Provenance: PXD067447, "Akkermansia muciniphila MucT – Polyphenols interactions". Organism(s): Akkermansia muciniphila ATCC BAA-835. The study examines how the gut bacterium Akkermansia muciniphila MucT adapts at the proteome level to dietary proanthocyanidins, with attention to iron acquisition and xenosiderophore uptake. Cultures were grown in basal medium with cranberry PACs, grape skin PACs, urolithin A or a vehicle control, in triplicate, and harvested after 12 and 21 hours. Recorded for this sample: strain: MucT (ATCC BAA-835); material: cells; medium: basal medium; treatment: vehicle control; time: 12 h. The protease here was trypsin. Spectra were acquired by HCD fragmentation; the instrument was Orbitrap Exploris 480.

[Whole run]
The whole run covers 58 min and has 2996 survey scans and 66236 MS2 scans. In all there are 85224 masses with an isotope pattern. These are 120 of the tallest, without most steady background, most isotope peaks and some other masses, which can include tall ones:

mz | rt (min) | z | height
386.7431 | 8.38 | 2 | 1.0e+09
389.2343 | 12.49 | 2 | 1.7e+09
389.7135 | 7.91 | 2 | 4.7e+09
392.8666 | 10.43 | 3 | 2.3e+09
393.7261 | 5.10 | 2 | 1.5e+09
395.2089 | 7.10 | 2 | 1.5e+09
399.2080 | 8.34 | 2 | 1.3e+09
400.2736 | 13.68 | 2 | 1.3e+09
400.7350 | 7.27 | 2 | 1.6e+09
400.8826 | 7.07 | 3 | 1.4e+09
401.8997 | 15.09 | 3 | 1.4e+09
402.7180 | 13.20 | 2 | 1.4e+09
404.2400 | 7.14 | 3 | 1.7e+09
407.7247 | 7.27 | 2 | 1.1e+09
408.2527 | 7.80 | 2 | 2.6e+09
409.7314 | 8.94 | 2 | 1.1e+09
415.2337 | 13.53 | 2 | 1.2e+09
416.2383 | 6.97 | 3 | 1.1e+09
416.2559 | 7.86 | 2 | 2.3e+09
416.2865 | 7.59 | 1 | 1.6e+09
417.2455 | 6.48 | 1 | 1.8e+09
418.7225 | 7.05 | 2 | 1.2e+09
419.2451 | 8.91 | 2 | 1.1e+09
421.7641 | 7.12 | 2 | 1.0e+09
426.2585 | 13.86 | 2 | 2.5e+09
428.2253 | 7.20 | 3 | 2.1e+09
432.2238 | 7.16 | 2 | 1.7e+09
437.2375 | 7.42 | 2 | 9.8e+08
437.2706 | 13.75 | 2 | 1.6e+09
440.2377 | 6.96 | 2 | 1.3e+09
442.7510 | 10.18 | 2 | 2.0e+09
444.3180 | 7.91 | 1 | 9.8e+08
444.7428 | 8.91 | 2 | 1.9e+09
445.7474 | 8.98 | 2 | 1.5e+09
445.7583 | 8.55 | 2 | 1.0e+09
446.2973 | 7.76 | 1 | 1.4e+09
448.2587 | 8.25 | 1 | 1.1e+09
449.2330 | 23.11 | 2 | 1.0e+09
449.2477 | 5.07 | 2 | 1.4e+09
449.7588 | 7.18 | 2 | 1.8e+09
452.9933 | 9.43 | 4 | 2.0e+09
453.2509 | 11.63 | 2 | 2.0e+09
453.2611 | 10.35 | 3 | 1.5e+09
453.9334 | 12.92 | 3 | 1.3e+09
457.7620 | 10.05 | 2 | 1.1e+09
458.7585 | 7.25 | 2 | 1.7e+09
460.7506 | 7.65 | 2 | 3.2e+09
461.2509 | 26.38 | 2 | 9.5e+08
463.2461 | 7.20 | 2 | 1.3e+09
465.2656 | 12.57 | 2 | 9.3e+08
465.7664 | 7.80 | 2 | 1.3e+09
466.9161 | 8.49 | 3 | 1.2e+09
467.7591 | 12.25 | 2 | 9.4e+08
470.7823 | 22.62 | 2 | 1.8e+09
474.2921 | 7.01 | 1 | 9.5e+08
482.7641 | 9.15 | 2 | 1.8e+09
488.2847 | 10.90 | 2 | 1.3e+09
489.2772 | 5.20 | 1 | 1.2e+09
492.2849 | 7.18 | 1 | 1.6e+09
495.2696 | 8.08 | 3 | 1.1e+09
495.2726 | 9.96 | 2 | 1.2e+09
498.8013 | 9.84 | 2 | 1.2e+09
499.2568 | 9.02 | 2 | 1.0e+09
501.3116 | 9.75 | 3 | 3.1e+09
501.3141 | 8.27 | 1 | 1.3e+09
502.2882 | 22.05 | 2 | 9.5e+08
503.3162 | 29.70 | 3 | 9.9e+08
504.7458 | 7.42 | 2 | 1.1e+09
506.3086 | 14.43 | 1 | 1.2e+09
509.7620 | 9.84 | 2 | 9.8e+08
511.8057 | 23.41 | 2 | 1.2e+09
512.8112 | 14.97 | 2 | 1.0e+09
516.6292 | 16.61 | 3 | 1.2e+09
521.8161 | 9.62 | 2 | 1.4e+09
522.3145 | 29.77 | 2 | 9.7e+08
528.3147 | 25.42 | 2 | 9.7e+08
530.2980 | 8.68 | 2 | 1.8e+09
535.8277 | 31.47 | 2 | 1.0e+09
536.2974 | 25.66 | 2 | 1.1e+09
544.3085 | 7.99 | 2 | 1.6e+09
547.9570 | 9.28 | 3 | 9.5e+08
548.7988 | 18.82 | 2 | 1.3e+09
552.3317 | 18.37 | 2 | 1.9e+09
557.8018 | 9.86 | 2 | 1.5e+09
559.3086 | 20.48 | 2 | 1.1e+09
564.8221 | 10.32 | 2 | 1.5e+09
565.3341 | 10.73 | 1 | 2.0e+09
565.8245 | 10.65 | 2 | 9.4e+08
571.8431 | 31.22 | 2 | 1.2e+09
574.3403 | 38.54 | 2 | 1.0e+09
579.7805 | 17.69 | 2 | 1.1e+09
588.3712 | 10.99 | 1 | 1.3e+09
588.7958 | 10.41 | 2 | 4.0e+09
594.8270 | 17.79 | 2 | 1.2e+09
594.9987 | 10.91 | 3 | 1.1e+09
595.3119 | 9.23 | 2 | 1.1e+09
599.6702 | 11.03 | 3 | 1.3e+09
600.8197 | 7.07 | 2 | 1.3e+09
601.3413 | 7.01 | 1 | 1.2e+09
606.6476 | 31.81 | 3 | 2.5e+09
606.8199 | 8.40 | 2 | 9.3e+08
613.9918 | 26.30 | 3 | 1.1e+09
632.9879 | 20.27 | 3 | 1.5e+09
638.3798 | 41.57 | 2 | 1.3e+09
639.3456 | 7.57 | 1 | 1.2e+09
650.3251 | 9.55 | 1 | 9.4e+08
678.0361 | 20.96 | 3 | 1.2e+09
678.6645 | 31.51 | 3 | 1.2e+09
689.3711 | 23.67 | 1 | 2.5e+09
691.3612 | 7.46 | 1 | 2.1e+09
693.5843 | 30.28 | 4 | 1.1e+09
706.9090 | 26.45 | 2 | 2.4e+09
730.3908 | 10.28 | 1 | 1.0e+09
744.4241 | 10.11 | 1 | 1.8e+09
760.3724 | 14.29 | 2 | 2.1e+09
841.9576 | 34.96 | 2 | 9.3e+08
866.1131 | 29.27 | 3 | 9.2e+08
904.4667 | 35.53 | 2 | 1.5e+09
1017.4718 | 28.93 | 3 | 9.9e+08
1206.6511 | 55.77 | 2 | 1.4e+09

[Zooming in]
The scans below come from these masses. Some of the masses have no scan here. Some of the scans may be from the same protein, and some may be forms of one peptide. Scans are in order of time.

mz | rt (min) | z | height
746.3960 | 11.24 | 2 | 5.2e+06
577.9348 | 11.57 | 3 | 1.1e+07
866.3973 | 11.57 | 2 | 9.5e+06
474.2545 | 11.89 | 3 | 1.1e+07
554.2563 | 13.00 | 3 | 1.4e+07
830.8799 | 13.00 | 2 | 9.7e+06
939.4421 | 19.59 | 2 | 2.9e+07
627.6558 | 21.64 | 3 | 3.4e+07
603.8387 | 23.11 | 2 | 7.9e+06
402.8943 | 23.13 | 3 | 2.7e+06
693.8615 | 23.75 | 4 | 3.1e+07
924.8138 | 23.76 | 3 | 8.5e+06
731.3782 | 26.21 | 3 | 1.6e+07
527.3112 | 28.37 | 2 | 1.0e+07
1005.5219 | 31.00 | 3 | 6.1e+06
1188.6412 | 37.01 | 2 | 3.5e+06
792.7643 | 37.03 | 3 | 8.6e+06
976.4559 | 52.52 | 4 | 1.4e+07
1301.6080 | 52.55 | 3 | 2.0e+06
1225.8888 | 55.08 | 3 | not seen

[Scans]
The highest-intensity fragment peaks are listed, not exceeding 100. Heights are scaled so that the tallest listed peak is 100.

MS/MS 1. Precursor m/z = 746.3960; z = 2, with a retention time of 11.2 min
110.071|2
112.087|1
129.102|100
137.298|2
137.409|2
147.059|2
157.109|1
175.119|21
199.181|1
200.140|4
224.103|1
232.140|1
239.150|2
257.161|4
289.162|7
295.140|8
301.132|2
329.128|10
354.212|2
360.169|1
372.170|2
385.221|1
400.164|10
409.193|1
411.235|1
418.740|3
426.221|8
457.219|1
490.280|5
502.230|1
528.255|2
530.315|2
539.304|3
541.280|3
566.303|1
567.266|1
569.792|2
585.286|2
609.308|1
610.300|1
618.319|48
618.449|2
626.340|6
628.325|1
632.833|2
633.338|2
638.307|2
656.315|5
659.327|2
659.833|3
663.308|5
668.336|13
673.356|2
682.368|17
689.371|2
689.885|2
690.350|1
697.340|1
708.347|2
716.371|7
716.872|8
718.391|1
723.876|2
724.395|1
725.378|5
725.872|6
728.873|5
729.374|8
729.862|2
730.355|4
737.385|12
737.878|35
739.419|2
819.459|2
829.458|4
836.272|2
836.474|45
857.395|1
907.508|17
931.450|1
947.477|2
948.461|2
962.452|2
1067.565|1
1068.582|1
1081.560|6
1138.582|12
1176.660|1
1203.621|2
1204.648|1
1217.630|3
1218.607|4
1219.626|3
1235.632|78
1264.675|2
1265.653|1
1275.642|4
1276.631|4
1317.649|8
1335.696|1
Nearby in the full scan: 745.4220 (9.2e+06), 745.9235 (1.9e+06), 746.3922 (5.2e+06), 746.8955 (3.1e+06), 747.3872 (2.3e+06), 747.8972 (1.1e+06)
Identified fragments: 1235.632 y12, 618.319 y12(2+), 836.474 y8, 737.878 precursor-17(2+), 175.119 y1, 907.508 y9, 682.368 y13(2+), 737.385 precursor-18(2+), 1138.582 y11, 329.128 internal PGC(pam), 400.164 internal PGC(pam)A, 426.221 y4, 289.162 y3, 1081.560 y10, 626.340 y6, 656.315 b7, 200.140 internal AK, 1218.607 y12-17, 257.161 b3, 539.304 y5, 541.280 y10(2+), 418.740 y8(2+), 1217.630 y12-18, 239.150 b3-18, 354.212 b4, 739.419 y7, 569.792 y11(2+), 638.307 b7-18, 585.286 b6, 1203.621 b12, 110.071 immonium H, 673.356 y13-18(2+), 610.300 internal PGC(pam)APL, 112.087 immonium R-17, 609.308 y6-17, 457.219 internal KPGC(pam), 232.140 y2, 157.109 y1-18, 567.266 b6-18, 628.325 a7, 409.193 y4-17, 411.235 b5
Candidates, best first:
1. GAKPGC(pam)APLSIHGGR (0.90)
From: 3-phosphoshikimate 1-carboxyvinyltransferase (aroA, B2UN97)

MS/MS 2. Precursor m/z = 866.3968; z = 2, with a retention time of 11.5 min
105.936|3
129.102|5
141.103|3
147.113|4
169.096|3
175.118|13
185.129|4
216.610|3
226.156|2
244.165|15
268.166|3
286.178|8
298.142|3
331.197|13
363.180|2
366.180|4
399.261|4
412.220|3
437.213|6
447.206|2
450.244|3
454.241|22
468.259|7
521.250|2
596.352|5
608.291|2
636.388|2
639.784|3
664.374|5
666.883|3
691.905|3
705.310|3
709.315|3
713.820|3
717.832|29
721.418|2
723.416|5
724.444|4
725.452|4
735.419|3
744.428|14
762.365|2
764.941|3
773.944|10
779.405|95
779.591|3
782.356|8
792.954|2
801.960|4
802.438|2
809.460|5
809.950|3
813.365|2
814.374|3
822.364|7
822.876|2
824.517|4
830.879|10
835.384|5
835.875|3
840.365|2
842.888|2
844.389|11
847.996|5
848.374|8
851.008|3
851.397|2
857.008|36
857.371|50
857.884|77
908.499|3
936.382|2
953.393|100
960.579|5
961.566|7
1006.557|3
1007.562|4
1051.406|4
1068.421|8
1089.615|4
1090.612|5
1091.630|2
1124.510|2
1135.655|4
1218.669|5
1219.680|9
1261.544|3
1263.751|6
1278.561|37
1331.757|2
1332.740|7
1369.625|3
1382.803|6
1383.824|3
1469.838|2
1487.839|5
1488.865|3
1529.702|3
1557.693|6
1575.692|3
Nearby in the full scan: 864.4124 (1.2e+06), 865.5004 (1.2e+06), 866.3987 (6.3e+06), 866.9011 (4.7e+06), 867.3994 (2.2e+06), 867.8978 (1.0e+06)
Identified fragments: 953.393 y9, 779.405 b7, 857.884 precursor-17(2+), 1278.561 y12, 717.832 y13(2+), 454.241 b4, 175.118 y1, 830.879 y15(2+), 1068.421 y10, 782.356 y14(2+), 822.364 y15-17(2+), 437.213 b4-17, 1557.693 b15, 664.374 b6, 1051.406 y10-17, 639.784 y12(2+), 169.096 b2, 713.820 b14(2+), 141.103 a2, 1369.625 b13, 1261.544 y12-17, 709.315 y13-17(2+), 298.142 b3, 705.310 y7-17, 1124.510 b10, 447.206 y4-17, 363.180 y3, 521.250 y5, 762.365 b7-17, 936.382 y9-17, 608.291 y6
Candidates, best first:
1. APERPIDC(pam)GNSGTGMR (0.70)
From: 3-phosphoshikimate 1-carboxyvinyltransferase (aroA, B2UN97), if the peptide is right

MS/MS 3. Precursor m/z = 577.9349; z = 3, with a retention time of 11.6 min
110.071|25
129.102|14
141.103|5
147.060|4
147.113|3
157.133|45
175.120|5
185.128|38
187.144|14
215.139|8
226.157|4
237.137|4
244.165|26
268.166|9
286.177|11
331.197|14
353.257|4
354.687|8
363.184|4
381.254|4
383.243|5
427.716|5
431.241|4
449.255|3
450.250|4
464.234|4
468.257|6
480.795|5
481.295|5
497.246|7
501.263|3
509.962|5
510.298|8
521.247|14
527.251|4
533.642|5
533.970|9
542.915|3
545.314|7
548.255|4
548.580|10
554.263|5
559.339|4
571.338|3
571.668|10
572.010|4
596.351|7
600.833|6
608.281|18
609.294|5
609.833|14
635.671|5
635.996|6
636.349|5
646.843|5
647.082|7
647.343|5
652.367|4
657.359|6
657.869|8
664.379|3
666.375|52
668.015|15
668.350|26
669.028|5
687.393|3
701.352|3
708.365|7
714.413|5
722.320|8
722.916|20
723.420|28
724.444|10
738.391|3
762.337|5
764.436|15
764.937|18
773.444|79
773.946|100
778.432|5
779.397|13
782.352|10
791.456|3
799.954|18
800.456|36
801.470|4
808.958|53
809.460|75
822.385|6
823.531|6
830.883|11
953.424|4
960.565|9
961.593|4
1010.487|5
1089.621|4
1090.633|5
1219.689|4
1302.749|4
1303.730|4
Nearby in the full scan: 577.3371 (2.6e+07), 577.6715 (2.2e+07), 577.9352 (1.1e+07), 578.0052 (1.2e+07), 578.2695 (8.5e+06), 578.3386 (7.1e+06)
Identified fragments: 608.281 y6, 521.247 y5, 779.397 b7, 830.883 y15(2+), 782.352 y14(2+), 722.320 y7, 647.343 b6-17, 175.120 y1, 1010.487 b9, 141.103 a2, 363.184 y3, 464.234 y4, 664.379 b6
Candidates, best first:
1. APERPIDC(pam)GNSGTGMR (0.40)
From: 3-phosphoshikimate 1-carboxyvinyltransferase (aroA, B2UN97), if the peptide is right

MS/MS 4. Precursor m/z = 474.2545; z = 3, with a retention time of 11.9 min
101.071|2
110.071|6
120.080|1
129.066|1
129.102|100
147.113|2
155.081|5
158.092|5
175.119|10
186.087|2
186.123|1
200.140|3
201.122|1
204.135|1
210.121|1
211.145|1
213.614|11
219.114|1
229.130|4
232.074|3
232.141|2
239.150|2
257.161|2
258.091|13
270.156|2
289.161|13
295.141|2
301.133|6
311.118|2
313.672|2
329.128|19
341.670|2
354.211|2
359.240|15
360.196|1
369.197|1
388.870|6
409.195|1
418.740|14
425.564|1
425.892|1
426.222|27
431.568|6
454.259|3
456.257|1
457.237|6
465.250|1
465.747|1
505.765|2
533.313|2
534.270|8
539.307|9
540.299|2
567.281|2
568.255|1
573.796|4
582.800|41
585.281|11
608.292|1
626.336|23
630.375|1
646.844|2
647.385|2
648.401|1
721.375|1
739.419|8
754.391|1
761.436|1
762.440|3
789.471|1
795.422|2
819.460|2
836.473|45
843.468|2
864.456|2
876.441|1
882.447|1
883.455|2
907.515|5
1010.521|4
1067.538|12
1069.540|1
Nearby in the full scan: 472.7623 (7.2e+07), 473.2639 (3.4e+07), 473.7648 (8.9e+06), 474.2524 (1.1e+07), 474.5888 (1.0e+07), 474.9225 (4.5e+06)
Compared with scan 1, this peptide measures about 71.04 Da lighter. The peaks in common include that scan's y3, y4, y5, y6, y7, y8, y8(2+) and y9. Shifted by that mass, divided by the ion's charge: that scan's b7 to 585.281, y10 to 1010.521, y10(2+) to 505.765, y11 to 1067.538, y11(2+) to 534.270.
Identified fragments: 836.473 y8, 582.800 y12(2+), 426.222 y4, 626.336 y6, 329.128 internal PGCA, 418.740 y8(2+), 289.161 y3, 258.091 internal PGC, 1067.538 y11, 213.614 y4(2+), 585.281 b7, 175.119 y1, 539.307 y5, 739.419 y7, 534.270 y11(2+), 388.870 y12(3+), 431.568 y13(3+), 110.071 immonium H, 907.515 y9, 158.092 y1-17, 155.081 internal PG, 1010.521 y10, 573.796 y12-18(2+), 200.140 internal AK, 454.259 y9(2+), 232.074 internal GCA, 313.672 y6(2+), 239.150 b3-18, 101.071 a2, 354.211 b4, 795.422 b9, 505.765 y10(2+), 232.141 y2, 646.844 y13(2+), 341.670 b8(2+), 257.161 b3, 270.156 y5(2+), 129.066 b2, 882.447 b10, 201.122 internal LS, 120.080 b3-18(2+), 211.145 internal PL, 409.195 y4-17, 568.255 b7-17
Candidates, best first:
1. GAKPGCAPLSIHGGR (0.99)
From: 3-phosphoshikimate 1-carboxyvinyltransferase (aroA, B2UN97)

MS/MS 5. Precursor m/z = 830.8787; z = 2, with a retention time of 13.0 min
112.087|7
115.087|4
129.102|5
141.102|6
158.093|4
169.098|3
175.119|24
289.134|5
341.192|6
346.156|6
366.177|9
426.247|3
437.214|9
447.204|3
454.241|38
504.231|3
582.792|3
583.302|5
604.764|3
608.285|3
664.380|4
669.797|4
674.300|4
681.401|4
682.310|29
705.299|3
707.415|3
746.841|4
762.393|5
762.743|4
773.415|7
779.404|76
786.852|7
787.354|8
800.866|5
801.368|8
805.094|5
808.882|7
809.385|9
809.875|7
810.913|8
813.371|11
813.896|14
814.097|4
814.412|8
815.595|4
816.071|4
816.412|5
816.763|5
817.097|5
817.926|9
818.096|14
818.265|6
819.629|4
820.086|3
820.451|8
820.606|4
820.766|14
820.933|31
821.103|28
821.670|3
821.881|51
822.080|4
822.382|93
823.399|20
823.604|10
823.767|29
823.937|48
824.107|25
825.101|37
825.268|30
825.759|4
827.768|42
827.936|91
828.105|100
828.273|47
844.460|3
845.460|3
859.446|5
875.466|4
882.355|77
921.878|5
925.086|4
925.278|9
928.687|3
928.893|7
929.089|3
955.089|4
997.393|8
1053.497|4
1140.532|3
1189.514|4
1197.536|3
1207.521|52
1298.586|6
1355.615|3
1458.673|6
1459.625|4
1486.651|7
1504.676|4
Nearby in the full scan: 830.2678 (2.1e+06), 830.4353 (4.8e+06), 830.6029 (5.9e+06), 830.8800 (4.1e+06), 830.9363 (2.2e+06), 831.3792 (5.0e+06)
Identified fragments: 822.382 precursor-17(2+), 882.355 y9, 779.404 b7, 1207.521 y12, 821.881 precursor-18(2+), 454.241 b4, 682.310 y13(2+), 175.119 y1, 437.214 b4-17, 997.393 y10, 787.354 y15-17(2+) iso1, 1486.651 b15, 786.852 y15-17(2+), 112.087 immonium R-17, 346.156 y3-17, 141.102 a2, 1298.586 b13, 762.393 b7-17, 289.134 y2-17, 1189.514 y12-18, 158.093 y1-17, 669.797 b14-17(2+), 1053.497 b10, 664.380 b6, 746.841 y14(2+), 1140.532 b11, 169.098 b2, 1197.536 b12, 1355.615 b14, 426.247 a4, 608.285 y6, 504.231 y5-17, 447.204 y4-17, 705.299 y7-17
Candidates, best first:
1. APERPIDCGNSGTGMR (0.99)
From: 3-phosphoshikimate 1-carboxyvinyltransferase (aroA, B2UN97)

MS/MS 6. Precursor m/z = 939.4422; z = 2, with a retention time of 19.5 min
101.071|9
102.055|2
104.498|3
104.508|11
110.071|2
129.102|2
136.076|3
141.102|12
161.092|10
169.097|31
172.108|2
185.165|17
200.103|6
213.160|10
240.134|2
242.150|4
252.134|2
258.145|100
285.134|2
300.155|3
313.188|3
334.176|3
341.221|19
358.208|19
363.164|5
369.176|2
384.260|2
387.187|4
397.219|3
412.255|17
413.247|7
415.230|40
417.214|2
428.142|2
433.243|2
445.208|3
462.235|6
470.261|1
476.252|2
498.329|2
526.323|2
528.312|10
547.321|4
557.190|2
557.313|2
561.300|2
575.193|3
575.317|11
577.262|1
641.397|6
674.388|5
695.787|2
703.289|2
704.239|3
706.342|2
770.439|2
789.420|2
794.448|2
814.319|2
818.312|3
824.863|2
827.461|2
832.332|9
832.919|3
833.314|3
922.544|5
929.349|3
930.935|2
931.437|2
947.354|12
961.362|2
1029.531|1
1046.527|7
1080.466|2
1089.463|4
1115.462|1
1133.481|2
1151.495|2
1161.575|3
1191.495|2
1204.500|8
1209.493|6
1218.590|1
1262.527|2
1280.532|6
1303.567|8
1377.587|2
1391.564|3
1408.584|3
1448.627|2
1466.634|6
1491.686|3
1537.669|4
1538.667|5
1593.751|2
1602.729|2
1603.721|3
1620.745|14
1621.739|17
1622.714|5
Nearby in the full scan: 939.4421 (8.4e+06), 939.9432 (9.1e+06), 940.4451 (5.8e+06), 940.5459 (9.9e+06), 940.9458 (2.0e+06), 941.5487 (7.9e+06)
Identified fragments: no ion series assigned
Candidates, best first: unassigned
Several fragments fit a peptide of similar m/z: VIQAYVDKENGGSEEPAA (2+, m/z 938.95): 161.092 y2, 213.160 b2, 258.145 y3, 341.221 b3, 387.187 y4, 412.255 b4, 575.317 b5, 674.388 b6

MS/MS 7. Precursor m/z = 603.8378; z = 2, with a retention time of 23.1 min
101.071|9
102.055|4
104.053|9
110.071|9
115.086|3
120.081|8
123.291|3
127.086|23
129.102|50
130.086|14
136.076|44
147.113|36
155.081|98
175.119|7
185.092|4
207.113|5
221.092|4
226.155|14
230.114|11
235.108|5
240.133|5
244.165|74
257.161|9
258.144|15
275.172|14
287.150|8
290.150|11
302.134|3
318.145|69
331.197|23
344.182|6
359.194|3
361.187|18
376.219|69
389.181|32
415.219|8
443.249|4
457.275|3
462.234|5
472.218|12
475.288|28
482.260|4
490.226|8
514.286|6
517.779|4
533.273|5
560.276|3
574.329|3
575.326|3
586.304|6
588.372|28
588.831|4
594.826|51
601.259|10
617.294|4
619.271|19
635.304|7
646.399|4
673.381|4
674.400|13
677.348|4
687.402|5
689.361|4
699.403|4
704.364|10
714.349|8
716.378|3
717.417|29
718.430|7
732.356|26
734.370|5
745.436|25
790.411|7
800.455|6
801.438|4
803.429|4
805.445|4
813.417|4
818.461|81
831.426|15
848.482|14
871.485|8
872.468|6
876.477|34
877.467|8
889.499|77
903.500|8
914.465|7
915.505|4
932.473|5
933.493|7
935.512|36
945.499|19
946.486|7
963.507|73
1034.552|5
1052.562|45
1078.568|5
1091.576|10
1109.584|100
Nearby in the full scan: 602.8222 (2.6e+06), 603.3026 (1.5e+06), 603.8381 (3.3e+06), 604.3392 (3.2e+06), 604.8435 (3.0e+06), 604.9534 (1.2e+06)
Identified fragments: 244.165 y2, 963.507 b9, 594.826 precursor-18(2+), 129.102 y1-18, 935.512 a9, 147.113 y1, 876.477 b8, 745.436 b7, 331.197 y3, 945.499 b9-18, 258.144 internal TGV, 226.155 y2-18, 848.482 a8, 130.086 y1-17, 674.400 b6, 104.053 immonium M, 287.150 b2-17, 903.500 y9, 120.081 immonium F, 790.411 y8, 946.486 b9-17, 462.234 y4, 240.133 internal TGV-18, 533.273 y5, 646.399 a6, 443.249 y9-18(2+), 689.361 y7, 482.260 b9(2+), 575.326 b5
Candidates, best first:
1. FRITGVAMSPK (0.99)
From: 3-phosphoshikimate 1-carboxyvinyltransferase (aroA, B2UN97)

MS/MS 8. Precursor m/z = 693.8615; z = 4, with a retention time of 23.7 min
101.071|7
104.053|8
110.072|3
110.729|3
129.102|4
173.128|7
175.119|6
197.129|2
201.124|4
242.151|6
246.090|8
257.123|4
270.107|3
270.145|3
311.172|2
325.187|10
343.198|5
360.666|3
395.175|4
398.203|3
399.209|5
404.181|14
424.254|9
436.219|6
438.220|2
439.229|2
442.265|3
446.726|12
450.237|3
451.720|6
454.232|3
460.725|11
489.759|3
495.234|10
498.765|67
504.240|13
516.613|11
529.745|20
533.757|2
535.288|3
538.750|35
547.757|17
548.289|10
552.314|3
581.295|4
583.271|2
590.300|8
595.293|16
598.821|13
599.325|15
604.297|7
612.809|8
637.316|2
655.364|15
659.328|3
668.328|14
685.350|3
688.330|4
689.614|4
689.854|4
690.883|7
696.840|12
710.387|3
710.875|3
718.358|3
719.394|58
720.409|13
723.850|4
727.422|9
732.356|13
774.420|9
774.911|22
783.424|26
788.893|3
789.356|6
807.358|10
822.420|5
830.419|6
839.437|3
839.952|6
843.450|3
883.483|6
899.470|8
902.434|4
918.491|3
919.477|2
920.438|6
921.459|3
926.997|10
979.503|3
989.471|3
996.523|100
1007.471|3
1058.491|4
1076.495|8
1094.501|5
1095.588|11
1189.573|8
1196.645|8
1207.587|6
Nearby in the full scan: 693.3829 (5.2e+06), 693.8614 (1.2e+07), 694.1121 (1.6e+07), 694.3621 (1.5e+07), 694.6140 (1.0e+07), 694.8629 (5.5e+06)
Identified fragments: 996.523 y9, 498.765 y9(2+), 719.394 y14(2+), 538.750 b10-18(2+), 783.424 y15(2+), 774.911 y15-17(2+), 547.757 b10(2+), 595.293 b11-18(2+), 599.325 y5, 655.364 y12(2+), 668.328 b12(2+), 404.181 b7(2+), 598.821 y11(2+), 732.356 b14(2+), 504.240 b9(2+), 696.840 b13(2+), 1095.588 y10, 460.725 b8(2+), 926.997 y18(2+), 495.234 b9-18(2+), 807.358 b7, 727.422 y6, 774.420 y15-18(2+), 1076.495 b10-18, 1196.645 y11, 104.053 immonium M, 899.470 y8, 246.090 b2, 1189.573 b11-18, 604.297 b11(2+), 173.128 internal SI-28, 101.071 immonium Q, 690.883 y13(2+), 451.720 b8-18(2+), 920.438 b8, 830.419 b16-18(2+), 175.119 y1, 883.483 y17(2+), 242.151 internal LQ, 1207.587 b11, 1094.501 b10, 399.209 y3, 343.198 internal GALT, 902.434 b8-18, 257.123 internal QGA, 688.330 b13-17(2+), 395.175 b7-18(2+), 723.850 b14-17(2+), 201.124 internal SI, 360.666 b6(2+), 489.759 y9-18(2+), 979.503 y9-17, 989.471 b9-18, 788.893 b15(2+), 710.387 y6-17, 1007.471 b9, 659.328 b12-18(2+), 110.072 immonium H, 398.203 internal PGDK, 710.875 y14-17(2+), 450.237 y8(2+), 918.491 y18-17(2+), 270.107 internal PGD, 583.271 b5, 197.129 internal VP
Candidates, best first:
1. MNLHSHSISSLQGALTVPGDKSISHR (0.99)
From: 3-phosphoshikimate 1-carboxyvinyltransferase (aroA, B2UN97)

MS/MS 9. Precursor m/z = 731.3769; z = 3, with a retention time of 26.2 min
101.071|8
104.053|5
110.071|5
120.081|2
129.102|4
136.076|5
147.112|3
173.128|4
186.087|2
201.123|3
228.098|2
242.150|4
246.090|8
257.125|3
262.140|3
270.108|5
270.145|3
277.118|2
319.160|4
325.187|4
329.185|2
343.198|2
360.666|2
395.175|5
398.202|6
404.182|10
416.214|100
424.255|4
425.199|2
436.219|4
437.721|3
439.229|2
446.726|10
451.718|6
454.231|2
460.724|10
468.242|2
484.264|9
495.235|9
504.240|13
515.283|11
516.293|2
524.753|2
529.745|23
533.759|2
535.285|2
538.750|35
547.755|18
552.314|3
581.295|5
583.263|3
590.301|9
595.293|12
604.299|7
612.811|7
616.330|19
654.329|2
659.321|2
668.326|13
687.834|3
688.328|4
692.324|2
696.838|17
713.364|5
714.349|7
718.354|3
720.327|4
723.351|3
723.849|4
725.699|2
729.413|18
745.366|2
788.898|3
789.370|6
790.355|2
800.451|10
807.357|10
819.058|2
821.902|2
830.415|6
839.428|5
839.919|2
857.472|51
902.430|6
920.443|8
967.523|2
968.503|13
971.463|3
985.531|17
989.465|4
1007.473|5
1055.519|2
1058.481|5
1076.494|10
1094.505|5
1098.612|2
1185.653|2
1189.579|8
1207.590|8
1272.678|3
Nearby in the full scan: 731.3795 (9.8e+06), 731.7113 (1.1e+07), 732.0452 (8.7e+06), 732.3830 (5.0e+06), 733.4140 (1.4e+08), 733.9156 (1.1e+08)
Compared with scan 8, this peptide measures about 580.31 Da lighter. The peaks in common include scan 8's b9(2+), b10, b10(2+), b11, b11(2+), b12(2+), b13(2+) and b15(2+). Shifted by that mass: scan 8's y6 to 147.112 (y1 here), y8 to 319.160 (y3 here), y9 to 416.214 (y4 here), y10 to 515.283 (y5 here), y11 to 616.330 (y6 here).
Identified fragments: 416.214 y4, 857.472 y9, 538.750 b10-18(2+), 616.330 y6, 729.413 y7, 547.755 b10(2+), 696.838 b13(2+), 985.531 y10, 968.503 y10-17, 668.326 b12(2+), 504.240 b9(2+), 595.293 b11-18(2+), 515.283 y5, 800.451 y8, 1076.494 b10-18, 807.357 b7, 404.182 b7(2+), 460.724 b8(2+), 484.264 y10-18(2+), 495.235 b9-18(2+), 101.071 immonium Q, 1189.579 b11-18, 920.443 b8, 246.090 b2, 1207.590 b11, 604.299 b11(2+), 398.202 y4-18, 451.718 b8-18(2+), 830.415 b16-18(2+), 902.430 b8-18, 104.053 immonium M, 1094.505 b10, 1007.473 b9, 839.428 b16(2+), 270.108 internal PGD, 395.175 b7-18(2+), 110.071 immonium H, 688.328 b13-17(2+), 720.327 b6, 242.150 internal LQ, 173.128 internal SI-28, 989.465 b9-18, 129.102 y1-18, 723.849 b14-17(2+), 319.160 y3, 1272.678 y13, 201.123 internal SI, 723.351 b14-18(2+), 687.834 b13-18(2+), 583.263 b5, 788.898 b15(2+), 147.112 y1, 262.140 y2, 257.125 internal QGA, 1185.653 y12, 967.523 y10-18, 1098.612 y11, 725.699 precursor-17(3+), 186.087 internal QG, 343.198 internal GALT, 659.321 b12-18(2+), 360.666 b6(2+)
Candidates, best first:
1. MNLHSHSISSLQGALTVPGDK (0.99)
From: 3-phosphoshikimate 1-carboxyvinyltransferase (aroA, B2UN97)

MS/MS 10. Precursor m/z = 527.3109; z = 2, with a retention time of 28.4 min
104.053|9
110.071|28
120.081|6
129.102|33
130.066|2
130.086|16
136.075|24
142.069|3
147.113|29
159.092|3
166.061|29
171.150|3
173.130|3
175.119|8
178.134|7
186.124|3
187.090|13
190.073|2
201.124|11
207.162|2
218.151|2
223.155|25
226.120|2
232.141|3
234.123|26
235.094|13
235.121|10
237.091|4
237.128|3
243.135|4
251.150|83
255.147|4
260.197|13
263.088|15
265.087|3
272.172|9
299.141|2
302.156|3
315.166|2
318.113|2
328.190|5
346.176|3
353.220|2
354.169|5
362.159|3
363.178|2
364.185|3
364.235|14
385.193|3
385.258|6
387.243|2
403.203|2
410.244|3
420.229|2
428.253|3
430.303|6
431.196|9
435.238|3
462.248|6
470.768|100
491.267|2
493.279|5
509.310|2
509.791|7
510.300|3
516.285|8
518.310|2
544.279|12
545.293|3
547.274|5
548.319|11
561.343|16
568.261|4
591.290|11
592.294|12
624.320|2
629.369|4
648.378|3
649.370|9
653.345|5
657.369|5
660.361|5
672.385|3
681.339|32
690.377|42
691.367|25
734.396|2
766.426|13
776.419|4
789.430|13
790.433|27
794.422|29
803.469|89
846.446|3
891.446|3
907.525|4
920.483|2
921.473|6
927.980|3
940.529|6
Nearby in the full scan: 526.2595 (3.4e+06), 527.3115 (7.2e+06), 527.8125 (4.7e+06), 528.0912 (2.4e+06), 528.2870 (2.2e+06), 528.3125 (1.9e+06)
Identified fragments: 470.768 y8(2+), 803.469 y7, 251.150 b2, 129.102 y1-18, 681.339 b6, 794.422 b7, 147.113 y1, 110.071 immonium H, 223.155 a2, 561.343 y5, 130.086 y1-17, 364.235 b3, 260.197 y2, 766.426 a7, 431.196 internal LEMG, 104.053 immonium M, 940.529 y8, 430.303 y4, 493.279 b4, 653.345 a6, 243.135 internal LE, 776.419 b7-18, 302.156 internal MGL, 518.310 precursor-18(2+), 318.113 internal EMG, 624.320 b5
Candidates, best first:
1. LHLEMGLIK (0.99)
From: DNA polymerase III subunit gamma/tau (dnaX, B2URG8)
Looks chimeric with: MMVVEVMGR (2+, m/z 526.26): 175.119 y1, 232.141 y2, 263.088 b2, 362.159 b3, 363.178 y3, 462.248 y4, 591.290 y5, 789.430 y7

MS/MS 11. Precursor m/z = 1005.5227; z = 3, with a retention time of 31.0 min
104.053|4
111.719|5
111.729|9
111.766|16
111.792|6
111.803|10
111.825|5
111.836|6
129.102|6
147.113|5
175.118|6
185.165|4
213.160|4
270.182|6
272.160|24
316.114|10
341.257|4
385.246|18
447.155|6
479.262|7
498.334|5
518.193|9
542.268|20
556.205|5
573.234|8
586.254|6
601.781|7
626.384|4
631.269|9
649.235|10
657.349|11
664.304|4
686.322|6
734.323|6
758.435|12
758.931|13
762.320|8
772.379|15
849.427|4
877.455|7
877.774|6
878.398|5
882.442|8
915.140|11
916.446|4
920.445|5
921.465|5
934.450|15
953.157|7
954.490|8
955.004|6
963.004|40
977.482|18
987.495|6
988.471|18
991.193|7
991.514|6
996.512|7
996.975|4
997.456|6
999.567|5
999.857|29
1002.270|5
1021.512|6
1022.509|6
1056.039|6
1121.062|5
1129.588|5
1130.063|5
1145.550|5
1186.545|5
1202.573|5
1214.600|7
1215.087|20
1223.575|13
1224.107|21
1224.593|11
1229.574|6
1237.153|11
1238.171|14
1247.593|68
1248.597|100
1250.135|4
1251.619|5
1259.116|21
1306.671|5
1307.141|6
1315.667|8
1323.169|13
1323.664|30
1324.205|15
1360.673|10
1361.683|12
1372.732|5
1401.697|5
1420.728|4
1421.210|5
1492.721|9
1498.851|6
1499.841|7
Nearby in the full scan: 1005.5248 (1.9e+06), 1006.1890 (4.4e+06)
Identified fragments: 963.004 y17(2+), 999.857 precursor-17(3+), 272.160 b3, 1259.116 y23(2+), 542.268 y4, 1215.087 y22-17(2+), 385.246 b4, 915.140 y25(3+), 1237.153 b24(2+), 1315.667 y24(2+), 954.490 y17-17(2+), 1214.600 y22-18(2+), 1307.141 y24-17(2+), 175.118 y1, 1056.039 y19(2+), 498.334 b5, 1306.671 y24-18(2+), 1121.062 y20-17(2+), 1129.588 y20(2+), 1420.728 b27(2+), 626.384 b7, 1250.135 y23-18(2+), 104.053 immonium M
Candidates, best first:
1. SAILLAGMFADGTTTVRQPAVTRDHTER (0.90)
From: 3-phosphoshikimate 1-carboxyvinyltransferase (aroA, B2UN97)

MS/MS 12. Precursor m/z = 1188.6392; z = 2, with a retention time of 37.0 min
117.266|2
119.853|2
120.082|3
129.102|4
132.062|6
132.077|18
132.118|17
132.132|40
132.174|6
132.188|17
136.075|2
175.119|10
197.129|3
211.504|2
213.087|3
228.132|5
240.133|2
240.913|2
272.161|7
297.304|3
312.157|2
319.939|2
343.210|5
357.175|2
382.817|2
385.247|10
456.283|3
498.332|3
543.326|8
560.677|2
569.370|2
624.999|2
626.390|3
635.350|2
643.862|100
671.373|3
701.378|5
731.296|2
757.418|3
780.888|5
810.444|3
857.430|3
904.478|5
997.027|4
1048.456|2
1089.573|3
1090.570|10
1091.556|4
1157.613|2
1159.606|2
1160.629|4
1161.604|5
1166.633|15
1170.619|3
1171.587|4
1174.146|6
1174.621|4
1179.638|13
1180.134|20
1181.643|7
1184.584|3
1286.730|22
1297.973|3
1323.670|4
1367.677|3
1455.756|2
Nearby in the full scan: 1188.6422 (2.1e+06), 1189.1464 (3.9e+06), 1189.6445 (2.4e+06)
Compared with scan 11, the neutral mass is about 638.28 Da lighter. The peaks in common include scan 11's b3, b4, b5, b7 and y1. Shifted by that mass, divided by the ion's charge: that scan's y17(2+) to 643.862 (y12(2+) here), y20(2+) to 810.444 (y15(2+) here).
Identified fragments: 643.862 y12(2+), 1286.730 y12, 1180.134 precursor-17(2+), 1179.638 precursor-18(2+), 385.247 b4, 175.119 y1, 1090.570 b11, 543.326 y5, 272.161 b3, 904.478 b9, 701.378 y13(2+), 498.332 b5, 626.390 b7, 671.373 y6, 757.418 b8, 120.082 immonium F, 810.444 y15(2+), 569.370 b6, 1455.756 y14-17, 635.350 y12-17(2+)
Candidates, best first:
1. SAILLAGMFADGTTTVRQPAVTR (0.99)
From: 3-phosphoshikimate 1-carboxyvinyltransferase (aroA, B2UN97)

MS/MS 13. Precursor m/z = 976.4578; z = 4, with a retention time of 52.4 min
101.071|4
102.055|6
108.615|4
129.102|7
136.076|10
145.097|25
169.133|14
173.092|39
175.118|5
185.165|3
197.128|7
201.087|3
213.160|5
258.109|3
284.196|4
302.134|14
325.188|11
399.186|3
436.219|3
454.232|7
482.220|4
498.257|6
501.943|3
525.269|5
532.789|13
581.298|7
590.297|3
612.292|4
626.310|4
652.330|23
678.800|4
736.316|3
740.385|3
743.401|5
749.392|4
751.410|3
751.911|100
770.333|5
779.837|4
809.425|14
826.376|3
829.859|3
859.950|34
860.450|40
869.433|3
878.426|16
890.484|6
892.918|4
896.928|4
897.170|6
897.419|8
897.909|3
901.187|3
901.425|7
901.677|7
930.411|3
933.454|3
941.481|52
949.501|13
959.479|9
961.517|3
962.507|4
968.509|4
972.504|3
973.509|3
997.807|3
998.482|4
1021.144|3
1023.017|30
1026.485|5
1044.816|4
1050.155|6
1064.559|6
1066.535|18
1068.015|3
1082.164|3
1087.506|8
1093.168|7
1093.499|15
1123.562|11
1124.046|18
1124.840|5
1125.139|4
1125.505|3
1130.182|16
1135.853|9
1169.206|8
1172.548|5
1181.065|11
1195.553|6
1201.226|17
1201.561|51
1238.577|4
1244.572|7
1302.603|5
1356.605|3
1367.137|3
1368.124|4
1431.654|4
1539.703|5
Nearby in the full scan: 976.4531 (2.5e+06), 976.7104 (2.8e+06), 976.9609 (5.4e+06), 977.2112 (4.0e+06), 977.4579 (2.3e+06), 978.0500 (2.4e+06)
Identified fragments: 751.911 y13(2+), 941.481 y16(2+), 1201.561 y31(3+) iso1, 860.450 y15(2+) iso1, 173.092 b2, 859.950 y15(2+), 1023.017 y17(2+), 145.097 a2, 1066.535 y18(2+), 1201.226 y31(3+), 1093.499 y28(3+) iso1, 169.133 internal PV-28, 809.425 y14(2+), 302.134 b3, 532.789 y9(2+), 1123.562 y19(2+), 1181.065 y20(2+), 325.188 internal PVQ, 136.076 immonium Y, 1135.853 y29(3+), 454.232 internal EPVQ, 197.128 internal PV, 581.298 y10-18(2+), 1093.168 y28(3+), 1050.155 y27(3+), 498.257 b5, 102.055 immonium E, 1064.559 y9, 1026.485 y26(3+), 743.401 y13-17(2+), 525.269 internal PVQEA, 175.118 y1, 1172.548 y20-17(2+), 1302.603 y22(2+), 626.310 b6, 1431.654 y24(2+), 101.071 immonium Q, 399.186 b4, 258.109 internal QE, 590.297 y10(2+), 1367.137 y23(2+), 201.087 internal AE
Candidates, best first:
1. TAEPVQEASKEENEDNSYYTDPLIDAAMEIFRAR (0.99)
From: DNA polymerase III subunit gamma/tau (dnaX, B2URG8)

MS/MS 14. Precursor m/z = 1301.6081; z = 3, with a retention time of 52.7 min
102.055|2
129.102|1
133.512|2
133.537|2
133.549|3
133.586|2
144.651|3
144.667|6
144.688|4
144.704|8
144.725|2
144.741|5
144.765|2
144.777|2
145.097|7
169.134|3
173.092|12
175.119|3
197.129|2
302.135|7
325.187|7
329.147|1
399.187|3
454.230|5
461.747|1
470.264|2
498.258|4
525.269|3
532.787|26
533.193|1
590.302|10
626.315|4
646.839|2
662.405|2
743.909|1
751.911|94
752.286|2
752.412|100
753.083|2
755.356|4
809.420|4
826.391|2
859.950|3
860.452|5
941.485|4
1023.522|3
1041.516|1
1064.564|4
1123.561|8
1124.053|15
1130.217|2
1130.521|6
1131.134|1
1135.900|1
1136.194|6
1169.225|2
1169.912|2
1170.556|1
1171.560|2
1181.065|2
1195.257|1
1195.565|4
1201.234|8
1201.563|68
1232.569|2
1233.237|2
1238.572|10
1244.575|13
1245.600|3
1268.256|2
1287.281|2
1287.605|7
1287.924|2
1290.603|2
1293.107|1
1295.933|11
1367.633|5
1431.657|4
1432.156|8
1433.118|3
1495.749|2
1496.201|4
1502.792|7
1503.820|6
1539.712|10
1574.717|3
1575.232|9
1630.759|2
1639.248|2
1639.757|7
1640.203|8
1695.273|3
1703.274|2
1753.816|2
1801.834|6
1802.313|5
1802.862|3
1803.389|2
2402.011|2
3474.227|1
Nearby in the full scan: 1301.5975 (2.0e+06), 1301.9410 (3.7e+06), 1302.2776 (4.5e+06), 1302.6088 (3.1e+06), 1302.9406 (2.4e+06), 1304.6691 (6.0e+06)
The same neutral mass as scan 13, at another charge and at about the same time. Shared peaks include that scan's y13(2+), y14(2+), y15(2+), y16(2+), y19(2+), y20(2+), y24(2+) and y31(3+).
Identified fragments: 752.412 y13(2+) iso1, 751.911 y13(2+), 532.787 y9(2+), 1124.053 y19(2+) iso1, 173.092 b2, 1295.933 precursor-17(3+), 590.302 y10(2+), 1575.232 y27(2+) iso1, 1432.156 y24(2+) iso1, 1123.561 y19(2+), 1201.234 y31(3+), 1639.757 y28(2+) iso1, 145.097 a2, 325.187 internal PVQ, 302.135 b3, 1502.792 y13, 454.230 internal EPVQ, 860.452 y15(2+) iso1, 755.356 b7, 1064.564 y9, 941.485 y16(2+), 498.258 b5, 626.315 b6, 1431.657 y24(2+), 809.420 y14(2+), 175.119 y1, 859.950 y15(2+), 399.187 b4, 525.269 internal PVQEA, 1245.600 y21(2+), 1023.522 b10-18, 1574.717 y27(2+), 102.055 immonium E, 646.839 y11(2+), 826.391 b8, 1639.248 y28(2+), 1703.274 y29(2+), 1630.759 y28-17(2+), 662.405 y5, 1181.065 y20(2+), 470.264 a5, 1171.560 b11 iso1, 461.747 y7(2+), 329.147 internal QEA, 1170.556 b11, 1041.516 b10
Candidates, best first:
1. TAEPVQEASKEENEDNSYYTDPLIDAAMEIFRAR (0.99)
From: DNA polymerase III subunit gamma/tau (dnaX, B2URG8)

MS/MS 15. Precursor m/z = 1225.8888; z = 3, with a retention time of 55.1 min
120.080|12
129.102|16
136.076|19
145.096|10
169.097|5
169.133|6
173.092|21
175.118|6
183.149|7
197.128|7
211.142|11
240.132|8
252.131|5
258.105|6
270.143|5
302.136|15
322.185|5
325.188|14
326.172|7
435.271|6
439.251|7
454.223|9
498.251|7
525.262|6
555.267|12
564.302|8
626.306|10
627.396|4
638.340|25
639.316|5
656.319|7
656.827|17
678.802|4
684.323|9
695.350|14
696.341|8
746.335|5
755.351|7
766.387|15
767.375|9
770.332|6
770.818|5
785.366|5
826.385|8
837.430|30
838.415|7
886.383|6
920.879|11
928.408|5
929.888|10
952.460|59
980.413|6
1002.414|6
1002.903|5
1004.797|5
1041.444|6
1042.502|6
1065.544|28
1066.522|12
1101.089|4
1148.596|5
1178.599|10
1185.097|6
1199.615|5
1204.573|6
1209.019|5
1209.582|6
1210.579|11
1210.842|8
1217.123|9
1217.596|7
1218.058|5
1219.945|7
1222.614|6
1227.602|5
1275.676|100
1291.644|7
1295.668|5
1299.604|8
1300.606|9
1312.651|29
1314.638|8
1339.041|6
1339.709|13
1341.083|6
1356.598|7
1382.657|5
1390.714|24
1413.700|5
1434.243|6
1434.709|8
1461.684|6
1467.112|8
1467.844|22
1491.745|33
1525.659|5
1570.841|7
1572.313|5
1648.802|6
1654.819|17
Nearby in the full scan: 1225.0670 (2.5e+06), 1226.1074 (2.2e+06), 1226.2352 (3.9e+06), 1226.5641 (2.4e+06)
Relative to scan 13, the neutral mass is about 227.16 Da lighter. Recurring here: that scan's b2, b3, b5, b6 and y1. Shifted by that mass, divided by the ion's charge: that scan's y13(2+) to 638.340 (y11(2+) here).
Identified fragments: 1275.676 y11, 952.460 y8, 1491.745 y13, 837.430 y7, 1065.544 y9, 638.340 y11(2+), 1390.714 y12, 173.092 b2, 136.076 immonium Y, 1654.819 y14, 766.387 y6, 302.136 b3, 695.350 y5, 325.188 internal PVQ, 120.080 immonium F, 211.142 internal PL, 920.879 b17-18(2+), 145.096 a2, 626.306 b6, 929.888 b17(2+), 1300.606 b12 iso1, 1299.604 b12, 826.385 b8, 498.251 b5, 183.149 internal PL-28, 197.128 internal PV, 326.172 internal EPV, 439.251 internal DPLI, 755.351 b7, 169.133 internal PV-28, 435.271 y3, 175.118 y1, 525.262 internal PVQEA, 886.383 b16(2+), 1002.414 b18-18(2+), 322.185 y2, 1525.659 y26(2+), 1002.903 b18-17(2+)
Candidates, best first:
1. TAEPVQEASKEENEDNSYYTDPLIDAAMEIFR (0.99)
From: DNA polymerase III subunit gamma/tau (dnaX, B2URG8)

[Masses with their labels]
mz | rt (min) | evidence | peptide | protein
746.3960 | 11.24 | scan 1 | GAKPGC(pam)APLSIHGGR | aroA
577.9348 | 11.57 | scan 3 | APERPIDC(pam)GNSGTGMR (only a guess) | aroA, if the peptide is right
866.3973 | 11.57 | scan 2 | APERPIDC(pam)GNSGTGMR (uncertain) | aroA, if the peptide is right
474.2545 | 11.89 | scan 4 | GAKPGCAPLSIHGGR | aroA
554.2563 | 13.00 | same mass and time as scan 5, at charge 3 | APERPIDCGNSGTGMR | aroA
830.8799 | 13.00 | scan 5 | APERPIDCGNSGTGMR | aroA
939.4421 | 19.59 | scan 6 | unassigned | -
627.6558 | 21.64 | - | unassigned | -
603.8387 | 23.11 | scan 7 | FRITGVAMSPK | aroA
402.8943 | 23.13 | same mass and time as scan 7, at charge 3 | FRITGVAMSPK | aroA
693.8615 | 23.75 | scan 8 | MNLHSHSISSLQGALTVPGDKSISHR | aroA
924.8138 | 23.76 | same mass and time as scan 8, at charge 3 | MNLHSHSISSLQGALTVPGDKSISHR | aroA
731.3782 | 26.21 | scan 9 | MNLHSHSISSLQGALTVPGDK | aroA
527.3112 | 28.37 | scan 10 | LHLEMGLIK | dnaX
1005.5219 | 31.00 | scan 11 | SAILLAGMFADGTTTVRQPAVTRDHTER | aroA
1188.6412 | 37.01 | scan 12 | SAILLAGMFADGTTTVRQPAVTR | aroA
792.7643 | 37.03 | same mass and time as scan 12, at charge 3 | SAILLAGMFADGTTTVRQPAVTR | aroA
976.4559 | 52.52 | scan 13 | TAEPVQEASKEENEDNSYYTDPLIDAAMEIFRAR | dnaX
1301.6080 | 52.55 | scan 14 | TAEPVQEASKEENEDNSYYTDPLIDAAMEIFRAR | dnaX
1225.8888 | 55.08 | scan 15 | TAEPVQEASKEENEDNSYYTDPLIDAAMEIFR | dnaX

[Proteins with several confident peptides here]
- Scans 1, 4, 5, 7, 8, 9, 11 and 12: 7 peptides of 3-phosphoshikimate 1-carboxyvinyltransferase (aroA, B2UN97). These scans cover residues 1-26, 77-103, 147-161 and 178-205 of its 435 residues. Scans 2 and 3 may belong here too.
- Scans 10, 13, 14 and 15: 3 peptides of DNA polymerase III subunit gamma/tau (dnaX, B2URG8). These scans cover residues 348-356 and 695-728 of its 732 residues.